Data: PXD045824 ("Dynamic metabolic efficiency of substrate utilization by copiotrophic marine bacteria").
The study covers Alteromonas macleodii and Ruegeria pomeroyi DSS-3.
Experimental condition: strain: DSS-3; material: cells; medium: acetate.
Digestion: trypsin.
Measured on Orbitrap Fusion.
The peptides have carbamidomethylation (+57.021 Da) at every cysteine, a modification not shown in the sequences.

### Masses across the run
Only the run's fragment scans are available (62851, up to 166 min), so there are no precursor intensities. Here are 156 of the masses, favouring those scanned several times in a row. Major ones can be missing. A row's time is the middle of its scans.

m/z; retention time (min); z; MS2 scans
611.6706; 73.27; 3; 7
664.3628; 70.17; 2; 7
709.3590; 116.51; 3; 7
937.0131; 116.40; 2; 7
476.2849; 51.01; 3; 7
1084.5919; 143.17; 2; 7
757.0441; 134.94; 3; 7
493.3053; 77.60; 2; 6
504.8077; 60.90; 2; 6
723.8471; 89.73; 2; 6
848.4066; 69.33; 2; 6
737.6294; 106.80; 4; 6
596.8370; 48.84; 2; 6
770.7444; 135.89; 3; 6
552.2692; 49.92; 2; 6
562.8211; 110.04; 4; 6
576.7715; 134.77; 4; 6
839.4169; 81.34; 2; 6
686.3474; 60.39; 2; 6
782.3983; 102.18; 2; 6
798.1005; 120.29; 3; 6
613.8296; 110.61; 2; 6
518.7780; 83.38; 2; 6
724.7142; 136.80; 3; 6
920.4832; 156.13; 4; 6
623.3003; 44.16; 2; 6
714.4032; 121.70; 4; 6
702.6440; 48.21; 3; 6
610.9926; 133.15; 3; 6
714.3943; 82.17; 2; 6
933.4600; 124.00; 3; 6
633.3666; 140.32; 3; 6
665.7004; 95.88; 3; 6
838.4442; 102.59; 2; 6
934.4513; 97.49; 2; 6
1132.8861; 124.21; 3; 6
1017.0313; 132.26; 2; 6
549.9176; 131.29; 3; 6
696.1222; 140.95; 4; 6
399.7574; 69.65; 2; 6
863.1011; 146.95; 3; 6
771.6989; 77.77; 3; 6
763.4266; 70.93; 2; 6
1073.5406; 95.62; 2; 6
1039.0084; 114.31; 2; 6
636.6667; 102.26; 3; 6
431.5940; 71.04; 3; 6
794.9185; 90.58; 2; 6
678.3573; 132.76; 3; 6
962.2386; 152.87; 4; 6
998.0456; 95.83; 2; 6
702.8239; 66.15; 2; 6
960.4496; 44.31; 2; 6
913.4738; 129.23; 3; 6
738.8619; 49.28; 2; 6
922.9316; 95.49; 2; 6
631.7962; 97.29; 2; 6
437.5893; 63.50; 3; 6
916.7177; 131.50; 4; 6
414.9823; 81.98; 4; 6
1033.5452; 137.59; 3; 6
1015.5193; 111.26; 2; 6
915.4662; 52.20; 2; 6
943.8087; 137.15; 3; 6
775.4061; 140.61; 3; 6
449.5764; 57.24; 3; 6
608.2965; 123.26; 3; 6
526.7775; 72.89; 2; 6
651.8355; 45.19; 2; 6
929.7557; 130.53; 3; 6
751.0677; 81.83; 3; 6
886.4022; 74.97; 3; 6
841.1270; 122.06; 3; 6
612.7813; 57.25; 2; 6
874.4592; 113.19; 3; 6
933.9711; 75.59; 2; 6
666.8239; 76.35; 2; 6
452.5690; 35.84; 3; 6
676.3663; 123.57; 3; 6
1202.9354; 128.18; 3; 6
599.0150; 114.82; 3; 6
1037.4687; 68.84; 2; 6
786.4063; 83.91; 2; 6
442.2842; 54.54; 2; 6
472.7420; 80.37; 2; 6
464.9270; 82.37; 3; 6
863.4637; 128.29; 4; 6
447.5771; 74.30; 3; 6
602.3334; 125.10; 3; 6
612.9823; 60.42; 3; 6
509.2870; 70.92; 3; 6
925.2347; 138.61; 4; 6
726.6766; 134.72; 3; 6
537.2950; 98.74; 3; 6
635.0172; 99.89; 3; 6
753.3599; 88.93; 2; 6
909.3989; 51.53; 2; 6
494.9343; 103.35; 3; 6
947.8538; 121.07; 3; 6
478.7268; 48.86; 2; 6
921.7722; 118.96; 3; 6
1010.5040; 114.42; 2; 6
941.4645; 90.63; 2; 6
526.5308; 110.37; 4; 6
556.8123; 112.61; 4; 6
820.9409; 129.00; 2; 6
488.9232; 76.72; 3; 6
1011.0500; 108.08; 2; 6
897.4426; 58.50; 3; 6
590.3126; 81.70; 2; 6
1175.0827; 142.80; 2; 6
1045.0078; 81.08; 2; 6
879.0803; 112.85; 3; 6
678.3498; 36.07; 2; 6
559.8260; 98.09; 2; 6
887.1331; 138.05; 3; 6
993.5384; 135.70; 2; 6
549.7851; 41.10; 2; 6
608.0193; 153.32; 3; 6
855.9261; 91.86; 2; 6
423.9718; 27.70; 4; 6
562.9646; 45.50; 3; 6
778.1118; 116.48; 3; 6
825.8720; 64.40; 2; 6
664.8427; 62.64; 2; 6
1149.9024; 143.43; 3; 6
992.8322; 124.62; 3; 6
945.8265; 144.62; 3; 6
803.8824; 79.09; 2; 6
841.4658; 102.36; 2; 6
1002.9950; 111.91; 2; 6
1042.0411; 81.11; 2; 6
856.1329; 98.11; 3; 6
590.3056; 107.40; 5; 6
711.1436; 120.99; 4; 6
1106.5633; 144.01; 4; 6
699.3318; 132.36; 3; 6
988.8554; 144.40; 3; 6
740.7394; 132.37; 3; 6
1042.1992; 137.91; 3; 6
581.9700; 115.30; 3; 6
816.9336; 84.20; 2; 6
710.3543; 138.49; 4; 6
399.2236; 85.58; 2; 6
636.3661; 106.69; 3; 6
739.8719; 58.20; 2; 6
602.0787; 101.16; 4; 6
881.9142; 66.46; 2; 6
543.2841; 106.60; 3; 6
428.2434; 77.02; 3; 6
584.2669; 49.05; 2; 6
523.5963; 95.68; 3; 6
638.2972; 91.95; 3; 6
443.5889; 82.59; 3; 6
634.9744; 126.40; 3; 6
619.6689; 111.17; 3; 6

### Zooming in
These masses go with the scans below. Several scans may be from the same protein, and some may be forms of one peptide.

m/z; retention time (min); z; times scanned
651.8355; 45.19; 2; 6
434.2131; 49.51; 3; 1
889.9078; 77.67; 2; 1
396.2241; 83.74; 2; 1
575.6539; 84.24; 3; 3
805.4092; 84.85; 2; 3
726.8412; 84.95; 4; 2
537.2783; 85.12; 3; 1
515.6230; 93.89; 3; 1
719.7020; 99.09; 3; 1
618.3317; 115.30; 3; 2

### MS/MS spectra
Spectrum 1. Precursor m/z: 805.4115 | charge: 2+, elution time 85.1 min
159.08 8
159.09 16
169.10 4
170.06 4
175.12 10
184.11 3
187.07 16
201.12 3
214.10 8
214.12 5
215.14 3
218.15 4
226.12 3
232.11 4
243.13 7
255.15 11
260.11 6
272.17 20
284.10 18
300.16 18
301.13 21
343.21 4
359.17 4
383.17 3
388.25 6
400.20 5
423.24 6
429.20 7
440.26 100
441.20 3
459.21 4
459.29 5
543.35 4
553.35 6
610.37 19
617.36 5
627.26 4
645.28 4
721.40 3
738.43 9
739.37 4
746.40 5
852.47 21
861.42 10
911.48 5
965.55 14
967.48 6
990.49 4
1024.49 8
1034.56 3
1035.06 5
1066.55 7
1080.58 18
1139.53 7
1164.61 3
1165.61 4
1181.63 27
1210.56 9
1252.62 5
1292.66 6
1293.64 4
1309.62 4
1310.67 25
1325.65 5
Call: DAIETDLNQGIPAPR
P(correct): 99%
Interpreted peaks:
175.12 → y1
272.17 → y2
343.21 → y3
440.26 → y4
553.35 → y5
610.37 → y6
738.43 → y7
852.47 → y8
965.55 → y9
1080.58 → y10
1181.63 → y11
1310.67 → y12
187.07 → b2
300.16 → b3
429.20 → b4
255.15 → y2-NH3
423.24 → y4-NH3
721.40 → y7-NH3
1292.66 → y12-H2O
1293.64 → y12-NH3
627.26 → b6-H2O
159.08 → a2
169.10 → int(PA)
215.14 → int(IE-CO)
243.13 → int(IE)
459.21 → int(IETD)
Further peaks fit a co-eluting peptide: QMVYVDATCPLVSK (2+, m/z 805.90): b2 260.11, b3 359.17, y5 543.35, y9 990.49, y11 1252.62

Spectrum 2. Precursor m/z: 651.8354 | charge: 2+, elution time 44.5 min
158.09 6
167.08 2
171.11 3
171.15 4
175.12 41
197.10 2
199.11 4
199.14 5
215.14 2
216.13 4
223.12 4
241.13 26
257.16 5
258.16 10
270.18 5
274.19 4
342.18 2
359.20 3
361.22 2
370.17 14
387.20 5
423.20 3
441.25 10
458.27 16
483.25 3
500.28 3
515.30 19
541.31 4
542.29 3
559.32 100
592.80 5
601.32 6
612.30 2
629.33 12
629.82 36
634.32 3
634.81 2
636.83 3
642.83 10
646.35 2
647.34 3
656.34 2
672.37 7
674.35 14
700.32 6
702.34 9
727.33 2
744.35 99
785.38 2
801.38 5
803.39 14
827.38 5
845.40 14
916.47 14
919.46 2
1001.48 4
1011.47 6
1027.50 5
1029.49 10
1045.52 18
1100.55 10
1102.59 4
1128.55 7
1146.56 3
Call: TRELEDTPSVR
P(correct): 99%
Interpreted peaks:
175.12 → y1
274.19 → y2
361.22 → y3
458.27 → y4
559.32 → y5
674.35 → y6
803.39 → y7
916.47 → y8
1045.52 → y9
258.16 → b2
387.20 → b3
500.28 → b4
629.33 → b5
744.35 → b6
845.40 → b7
423.20 → b7^2+
1029.49 → b9
1128.55 → b10
158.09 → y1-NH3
257.16 → y2-NH3
441.25 → y4-NH3
541.31 → y5-H2O
542.29 → y5-NH3
656.34 → y6-H2O
785.38 → y7-H2O
1027.50 → y9-H2O
592.80 → y10-NH3^2+
241.13 → b2-NH3
370.17 → b3-NH3
483.25 → b4-NH3
727.33 → b6-NH3
827.38 → b7-H2O
1011.47 → b9-H2O
359.20 → a3
1001.48 → a9
1100.55 → a10
642.83 → precursor-H2O^2+
171.11 → int(TP-CO)
199.11 → int(TP)

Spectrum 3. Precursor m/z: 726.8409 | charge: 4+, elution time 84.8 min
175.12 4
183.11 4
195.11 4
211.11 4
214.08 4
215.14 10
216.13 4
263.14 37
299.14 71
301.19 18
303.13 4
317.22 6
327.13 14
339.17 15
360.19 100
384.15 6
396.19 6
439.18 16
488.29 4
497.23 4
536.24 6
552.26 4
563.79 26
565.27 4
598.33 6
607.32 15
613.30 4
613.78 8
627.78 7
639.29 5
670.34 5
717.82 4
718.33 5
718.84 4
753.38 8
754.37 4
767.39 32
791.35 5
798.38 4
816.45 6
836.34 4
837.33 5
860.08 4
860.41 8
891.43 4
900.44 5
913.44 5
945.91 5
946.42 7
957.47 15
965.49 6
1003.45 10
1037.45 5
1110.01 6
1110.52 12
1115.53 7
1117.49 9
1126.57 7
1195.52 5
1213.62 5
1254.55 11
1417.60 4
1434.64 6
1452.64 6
Call: YYGYTSRPEPDNHPTPPEDLSKPPF
P(correct): 90%
Interpreted peaks:
263.14 → y2
360.19 → y3
488.29 → y4
1126.57 → y10
563.79 → y10^2+
860.08 → y23^3+
327.13 → b2
384.15 → b3
1117.49 → b9
299.14 → a2
195.11 → int(PP)
216.13 → int(SK)
439.18 → int(PEPD)
552.26 → int(PPEDL)
670.34 → int(PEDLSK)
860.41 → y23^3+ M+1

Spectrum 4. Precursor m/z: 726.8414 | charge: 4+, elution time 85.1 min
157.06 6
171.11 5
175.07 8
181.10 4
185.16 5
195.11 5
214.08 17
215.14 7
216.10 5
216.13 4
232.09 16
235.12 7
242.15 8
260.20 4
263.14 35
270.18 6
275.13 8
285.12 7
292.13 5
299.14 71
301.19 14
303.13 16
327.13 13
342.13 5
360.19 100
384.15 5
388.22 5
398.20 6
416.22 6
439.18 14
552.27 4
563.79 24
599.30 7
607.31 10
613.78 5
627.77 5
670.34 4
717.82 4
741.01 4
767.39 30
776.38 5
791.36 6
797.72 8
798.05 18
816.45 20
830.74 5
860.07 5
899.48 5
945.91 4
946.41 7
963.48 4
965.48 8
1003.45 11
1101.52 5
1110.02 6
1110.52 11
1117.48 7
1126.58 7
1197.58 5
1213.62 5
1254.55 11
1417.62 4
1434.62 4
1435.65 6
Same precursor as scan 3 and at about the same time. Recurring here: scan 3's b2, b3, b9, y2, y3, y10, y10^2+ and y23^3+.
Call: YYGYTSRPEPDNHPTPPEDLSKPPF
P(correct): 90%
Interpreted peaks:
263.14 → y2
360.19 → y3
1126.58 → y10
563.79 → y10^2+
860.07 → y23^3+
327.13 → b2
384.15 → b3
1117.48 → b9
299.14 → a2
342.13 → int(EPD)
439.18 → int(PEPD)
552.27 → int(PPEDL)
670.34 → int(PEDLSK)
Further peaks fit a co-eluting peptide: SSGALVGLYQDGKTEMAPHM(ox)PTSEAALK (4+, m/z 727.11): b2 175.07, b3 232.09, y2 260.20, b4 303.13, b5 416.22, y8 816.45, y9 963.48, y11 1197.58

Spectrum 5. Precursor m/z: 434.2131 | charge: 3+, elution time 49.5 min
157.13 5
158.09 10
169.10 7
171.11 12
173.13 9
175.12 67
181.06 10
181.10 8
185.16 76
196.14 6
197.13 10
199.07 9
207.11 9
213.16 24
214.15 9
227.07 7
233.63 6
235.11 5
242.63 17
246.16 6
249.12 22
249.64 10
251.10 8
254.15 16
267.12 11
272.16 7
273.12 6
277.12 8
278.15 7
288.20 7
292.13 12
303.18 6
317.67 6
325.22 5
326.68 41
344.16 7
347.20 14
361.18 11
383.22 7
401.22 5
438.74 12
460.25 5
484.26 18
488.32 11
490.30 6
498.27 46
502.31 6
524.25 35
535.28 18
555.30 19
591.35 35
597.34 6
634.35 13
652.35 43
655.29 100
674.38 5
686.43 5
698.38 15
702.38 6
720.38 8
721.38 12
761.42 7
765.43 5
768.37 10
Call: EDYQLPAHTAR
P(correct): 99%
Interpreted peaks:
175.12 → y1
246.16 → y2
347.20 → y3
484.26 → y4
242.63 → y4^2+
555.30 → y5
278.15 → y5^2+
652.35 → y6
326.68 → y6^2+
765.43 → y7
383.22 → y7^2+
158.09 → y1-NH3
233.63 → y4-H2O^2+
317.67 → y6-H2O^2+
438.74 → y8-NH3^2+
227.07 → b2-H2O

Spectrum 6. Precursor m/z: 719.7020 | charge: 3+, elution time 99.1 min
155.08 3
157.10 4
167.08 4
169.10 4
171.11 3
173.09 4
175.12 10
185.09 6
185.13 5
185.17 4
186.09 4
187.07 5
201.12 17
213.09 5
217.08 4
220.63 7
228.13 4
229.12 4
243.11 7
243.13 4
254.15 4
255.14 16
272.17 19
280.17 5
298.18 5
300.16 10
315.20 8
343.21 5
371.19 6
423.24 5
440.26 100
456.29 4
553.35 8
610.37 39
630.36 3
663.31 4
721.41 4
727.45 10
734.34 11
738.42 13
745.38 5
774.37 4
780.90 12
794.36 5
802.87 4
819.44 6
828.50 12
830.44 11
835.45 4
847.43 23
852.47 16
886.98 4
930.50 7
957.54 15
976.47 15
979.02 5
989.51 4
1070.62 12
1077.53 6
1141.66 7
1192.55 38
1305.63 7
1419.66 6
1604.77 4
Against scan 1, this peptide measures about 547.28 Da heavier. Recurring here: that scan's y1, y2, y3, y4, y5, y6, y7 and y8. Moved by the same mass: that scan's b2 to 734.34 (b6 here), b3 to 847.43 (b7 here), b4 to 976.47 (b8 here).
Call: DIYRDAIETDLNQGIPAPR
P(correct): 99%
Interpreted peaks:
175.12 → y1
272.17 → y2
343.21 → y3
440.26 → y4
220.63 → y4^2+
553.35 → y5
610.37 → y6
738.42 → y7
852.47 → y8
229.12 → b2
663.31 → b5
734.34 → b6
847.43 → b7
976.47 → b8
1077.53 → b9
1192.55 → b10
1305.63 → b11
1419.66 → b12
774.37 → b13^2+
1604.77 → b14
802.87 → b14^2+
255.14 → y2-NH3
423.24 → y4-NH3
835.45 → y8-NH3
794.36 → b14-NH3^2+
201.12 → a2
819.44 → a7
169.10 → int(PA)
171.11 → int(GI)
185.13 → int(AI)
186.09 → int(QG)
187.07 → int(DA)
217.08 → int(TD)
228.13 → int(LN)
243.11 → int(NQ)
243.13 → int(IE)
300.16 → int(DAI)

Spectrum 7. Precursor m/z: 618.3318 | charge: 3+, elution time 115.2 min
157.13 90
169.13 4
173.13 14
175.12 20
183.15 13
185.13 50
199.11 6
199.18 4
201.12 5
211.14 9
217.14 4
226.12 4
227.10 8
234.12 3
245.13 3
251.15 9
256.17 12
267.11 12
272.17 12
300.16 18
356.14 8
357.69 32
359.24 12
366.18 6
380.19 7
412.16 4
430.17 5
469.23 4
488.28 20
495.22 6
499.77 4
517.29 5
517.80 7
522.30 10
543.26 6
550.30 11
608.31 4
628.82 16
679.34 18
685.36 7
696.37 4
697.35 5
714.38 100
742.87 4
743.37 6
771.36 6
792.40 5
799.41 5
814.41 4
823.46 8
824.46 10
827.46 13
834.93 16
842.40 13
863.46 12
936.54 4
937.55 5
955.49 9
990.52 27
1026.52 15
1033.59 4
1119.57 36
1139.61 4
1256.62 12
Call: ALALDLHEYIPEELAR
P(correct): 99%
Interpreted peaks:
175.12 → y1
359.24 → y3
488.28 → y4
714.38 → y6
357.69 → y6^2+
827.46 → y7
990.52 → y8
1119.57 → y9
1256.62 → y10
628.82 → y10^2+
685.36 → y11^2+
742.87 → y12^2+
799.41 → y13^2+
834.93 → y14^2+
185.13 → b2
256.17 → b3
863.46 → b8
1026.52 → b9
1139.61 → b10
696.37 → y6-H2O
697.35 → y6-NH3
157.13 → a2
183.15 → int(IP-CO)
199.11 → int(PE-CO)
211.14 → int(IP)
227.10 → int(PE)
251.15 → int(LH)
267.11 → int(HE)
300.16 → int(ALD)
356.14 → int(PEE)
366.18 → int(DLH)
380.19 → int(LHE)
412.16 → int(HEY-H2O)
430.17 → int(HEY)
495.22 → int(DLHE)
543.26 → int(LHEY)
743.37 → y12^2+ M+1

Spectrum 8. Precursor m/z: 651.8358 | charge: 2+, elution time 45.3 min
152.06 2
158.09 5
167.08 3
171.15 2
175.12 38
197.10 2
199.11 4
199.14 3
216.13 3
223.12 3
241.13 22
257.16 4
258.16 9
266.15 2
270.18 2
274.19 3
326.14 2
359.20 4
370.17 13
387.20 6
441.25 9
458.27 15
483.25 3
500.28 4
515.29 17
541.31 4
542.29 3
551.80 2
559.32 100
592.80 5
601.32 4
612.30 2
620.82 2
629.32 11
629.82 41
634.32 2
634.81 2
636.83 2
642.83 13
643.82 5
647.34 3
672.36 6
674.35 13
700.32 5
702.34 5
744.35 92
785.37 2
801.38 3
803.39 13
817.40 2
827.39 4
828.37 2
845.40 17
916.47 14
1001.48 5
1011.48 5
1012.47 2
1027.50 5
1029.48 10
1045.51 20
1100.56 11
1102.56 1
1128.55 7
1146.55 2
Same precursor as scan 2. Shared peaks include that scan's y1, y2, y4, y5, y6, y7, y8 and y9.
Call: TRELEDTPSVR
P(correct): 99%
Interpreted peaks:
175.12 → y1
274.19 → y2
458.27 → y4
559.32 → y5
674.35 → y6
803.39 → y7
916.47 → y8
1045.51 → y9
258.16 → b2
387.20 → b3
500.28 → b4
629.32 → b5
744.35 → b6
845.40 → b7
1029.48 → b9
1128.55 → b10
158.09 → y1-NH3
257.16 → y2-NH3
441.25 → y4-NH3
541.31 → y5-H2O
542.29 → y5-NH3
785.37 → y7-H2O
1027.50 → y9-H2O
592.80 → y10-NH3^2+
241.13 → b2-NH3
370.17 → b3-NH3
483.25 → b4-NH3
827.39 → b7-H2O
828.37 → b7-NH3
359.20 → a3
817.40 → a7
1100.56 → a10
642.83 → precursor-H2O^2+
199.11 → int(TP)

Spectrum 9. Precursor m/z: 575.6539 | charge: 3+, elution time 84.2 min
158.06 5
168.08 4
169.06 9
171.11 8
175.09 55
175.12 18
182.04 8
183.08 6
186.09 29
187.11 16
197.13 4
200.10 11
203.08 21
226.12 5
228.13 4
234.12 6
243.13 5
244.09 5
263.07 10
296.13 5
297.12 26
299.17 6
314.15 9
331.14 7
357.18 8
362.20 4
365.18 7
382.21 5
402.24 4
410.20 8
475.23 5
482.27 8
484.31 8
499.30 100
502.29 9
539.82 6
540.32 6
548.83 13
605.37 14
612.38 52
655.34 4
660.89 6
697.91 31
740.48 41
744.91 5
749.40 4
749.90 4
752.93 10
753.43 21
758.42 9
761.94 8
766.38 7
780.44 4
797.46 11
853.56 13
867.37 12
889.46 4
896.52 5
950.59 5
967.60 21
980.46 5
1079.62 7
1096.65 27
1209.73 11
Call: MAQGQIENLKLPQVR
P(correct): 99%
Interpreted peaks:
175.12 → y1
402.24 → y3
499.30 → y4
612.38 → y5
740.48 → y6
853.56 → y7
967.60 → y8
484.31 → y8^2+
1096.65 → y9
548.83 → y9^2+
1209.73 → y10
605.37 → y10^2+
697.91 → y12^2+
761.94 → y13^2+
797.46 → y14^2+
203.08 → b2
331.14 → b3
482.27 → y4-NH3
1079.62 → y9-NH3
539.82 → y9-H2O^2+
660.89 → y11-NH3^2+
752.93 → y13-H2O^2+
753.43 → y13-NH3^2+
175.09 → a2
186.09 → int(QG)
200.10 → int(AQ)
226.12 → int(PQ)
228.13 → int(NL)
243.13 → int(IE)
244.09 → int(EN)
299.17 → int(GQI)
314.15 → int(QGQ)
357.18 → int(IEN)
540.32 → y9-H2O^2+ M+1

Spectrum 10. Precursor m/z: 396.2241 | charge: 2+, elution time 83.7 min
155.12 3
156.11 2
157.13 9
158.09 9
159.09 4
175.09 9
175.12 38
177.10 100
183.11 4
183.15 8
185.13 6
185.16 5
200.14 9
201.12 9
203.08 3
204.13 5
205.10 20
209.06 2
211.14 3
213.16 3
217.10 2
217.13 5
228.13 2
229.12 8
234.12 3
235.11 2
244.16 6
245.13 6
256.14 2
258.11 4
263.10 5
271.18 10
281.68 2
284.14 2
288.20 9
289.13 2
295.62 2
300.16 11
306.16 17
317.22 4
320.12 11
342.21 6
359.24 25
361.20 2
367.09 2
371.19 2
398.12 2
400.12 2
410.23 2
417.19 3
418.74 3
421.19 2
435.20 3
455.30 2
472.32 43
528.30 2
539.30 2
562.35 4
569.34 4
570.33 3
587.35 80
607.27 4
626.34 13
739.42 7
Call: GFDLALR
P(correct): 99%
Interpreted peaks:
175.12 → y1
288.20 → y2
359.24 → y3
472.32 → y4
587.35 → y5
205.10 → b2
320.12 → b3
158.09 → y1-NH3
271.18 → y2-NH3
342.21 → y3-NH3
455.30 → y4-NH3
569.34 → y5-H2O
570.33 → y5-NH3
177.10 → a2
157.13 → int(LA-CO)
185.13 → int(LA)
201.12 → int(DL-CO)
229.12 → int(DL)
235.11 → int(FD-CO)
263.10 → int(FD)
300.16 → int(DLA)

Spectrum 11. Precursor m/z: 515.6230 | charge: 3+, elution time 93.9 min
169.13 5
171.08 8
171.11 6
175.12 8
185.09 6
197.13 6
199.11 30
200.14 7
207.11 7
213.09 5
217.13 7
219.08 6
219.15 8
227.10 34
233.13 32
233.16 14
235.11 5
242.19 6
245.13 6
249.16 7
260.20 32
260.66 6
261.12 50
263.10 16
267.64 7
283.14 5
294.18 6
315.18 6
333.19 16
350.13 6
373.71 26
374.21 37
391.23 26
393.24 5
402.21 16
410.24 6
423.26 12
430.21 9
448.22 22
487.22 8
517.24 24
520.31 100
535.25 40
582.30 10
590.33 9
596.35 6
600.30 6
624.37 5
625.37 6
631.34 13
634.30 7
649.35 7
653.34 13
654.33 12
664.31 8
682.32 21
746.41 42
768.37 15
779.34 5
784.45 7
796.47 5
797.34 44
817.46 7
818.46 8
Call: not identified
A peptide near this m/z would explain some peaks: KGFDSFDPEPYLK (3+, m/z 514.92): y2 260.20, b3 333.19, y3 423.26, b4 448.22, y4 520.31, b5 535.25, y5 649.35, b6 682.32, y6 746.41, b7 797.34

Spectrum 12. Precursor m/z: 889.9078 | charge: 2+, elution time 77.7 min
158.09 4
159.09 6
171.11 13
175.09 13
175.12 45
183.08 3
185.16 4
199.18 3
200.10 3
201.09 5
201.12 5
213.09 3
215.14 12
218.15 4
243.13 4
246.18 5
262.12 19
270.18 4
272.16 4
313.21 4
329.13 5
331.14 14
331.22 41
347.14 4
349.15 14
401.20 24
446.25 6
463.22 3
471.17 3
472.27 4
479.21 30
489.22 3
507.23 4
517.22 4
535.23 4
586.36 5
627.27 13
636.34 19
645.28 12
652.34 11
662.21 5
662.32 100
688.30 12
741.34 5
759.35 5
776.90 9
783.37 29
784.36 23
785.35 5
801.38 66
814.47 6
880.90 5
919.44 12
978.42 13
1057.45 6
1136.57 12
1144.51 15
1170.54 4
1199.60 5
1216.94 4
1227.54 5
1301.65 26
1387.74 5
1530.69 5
Call: FNSWGLTGDPEEDRR
P(correct): 99%
Interpreted peaks:
175.12 → y1
331.22 → y2
446.25 → y3
801.38 → y6
759.35 → y13^2+
262.12 → b2
349.15 → b3
535.23 → b4
978.42 → b9
158.09 → y1-NH3
313.21 → y2-H2O
783.37 → y6-H2O
784.36 → y6-NH3
1170.54 → y10-NH3
331.14 → b3-H2O
517.22 → b4-H2O
507.23 → a4
880.90 → precursor-H2O^2+
171.11 → int(GL)
213.09 → int(DP)
215.14 → int(LT)
471.17 → int(DPEE)
627.27 → int(PEEDR)
159.09 → immonium W

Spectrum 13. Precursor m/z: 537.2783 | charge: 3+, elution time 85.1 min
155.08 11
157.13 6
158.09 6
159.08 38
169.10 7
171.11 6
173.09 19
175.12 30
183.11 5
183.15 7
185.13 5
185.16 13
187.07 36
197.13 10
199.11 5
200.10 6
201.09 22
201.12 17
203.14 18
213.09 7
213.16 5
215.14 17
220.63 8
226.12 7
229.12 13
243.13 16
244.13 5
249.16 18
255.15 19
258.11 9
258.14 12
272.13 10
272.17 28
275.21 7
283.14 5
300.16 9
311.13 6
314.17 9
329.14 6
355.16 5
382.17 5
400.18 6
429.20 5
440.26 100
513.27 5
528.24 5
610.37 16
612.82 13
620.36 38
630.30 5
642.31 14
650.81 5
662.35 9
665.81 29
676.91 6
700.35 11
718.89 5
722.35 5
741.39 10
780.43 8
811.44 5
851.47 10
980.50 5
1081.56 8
The same neutral mass as scan 1, at another charge and at about the same time. The peaks in common include that scan's b2, b3, b4, y1, y2, y4 and y6.
Call: DAIETDLNQGIPAPR
P(correct): 99%
Interpreted peaks:
175.12 → y1
272.17 → y2
440.26 → y4
220.63 → y4^2+
610.37 → y6
187.07 → b2
300.16 → b3
429.20 → b4
158.09 → y1-NH3
255.15 → y2-NH3
159.08 → a2
314.17 → int(AIE)

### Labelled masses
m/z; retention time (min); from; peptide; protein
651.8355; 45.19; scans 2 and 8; TRELEDTPSVR; rpmD
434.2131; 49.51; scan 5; EDYQLPAHTAR; Methyltransferase domain-containing protein (Q5LM09)
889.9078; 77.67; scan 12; FNSWGLTGDPEEDRR; Uncharacterized protein (V5UYW2)
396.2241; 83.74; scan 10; GFDLALR; Methyltransferase domain-containing protein (Q5LM09)
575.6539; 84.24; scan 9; MAQGQIENLKLPQVR; Methyltransferase domain-containing protein (Q5LM09)
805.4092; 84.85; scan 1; DAIETDLNQGIPAPR; Methyltransferase domain-containing protein (Q5LM09)
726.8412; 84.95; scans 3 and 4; YYGYTSRPEPDNHPTPPEDLSKPPF; Uncharacterized protein (V5UYW2)
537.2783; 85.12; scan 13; DAIETDLNQGIPAPR; Methyltransferase domain-containing protein (Q5LM09)
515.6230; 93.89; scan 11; not assigned; -
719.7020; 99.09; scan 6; DIYRDAIETDLNQGIPAPR; Methyltransferase domain-containing protein (Q5LM09)
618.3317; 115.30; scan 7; ALALDLHEYIPEELAR; Uncharacterized protein (V5UYW2)

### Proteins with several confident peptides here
- Scans 1, 5, 6, 9, 10 and 13: 5 peptides of Methyltransferase domain-containing protein (SPO3754, Q5LM09). These scans cover residues 65-75, 125-143, 191-197 and 199-213 of its 236 residues.
- Scans 3, 4, 7 and 12: 3 peptides of Uncharacterized protein (SPO1044a, V5UYW2). These scans cover residues 8-22 and 79-119 of its 119 residues.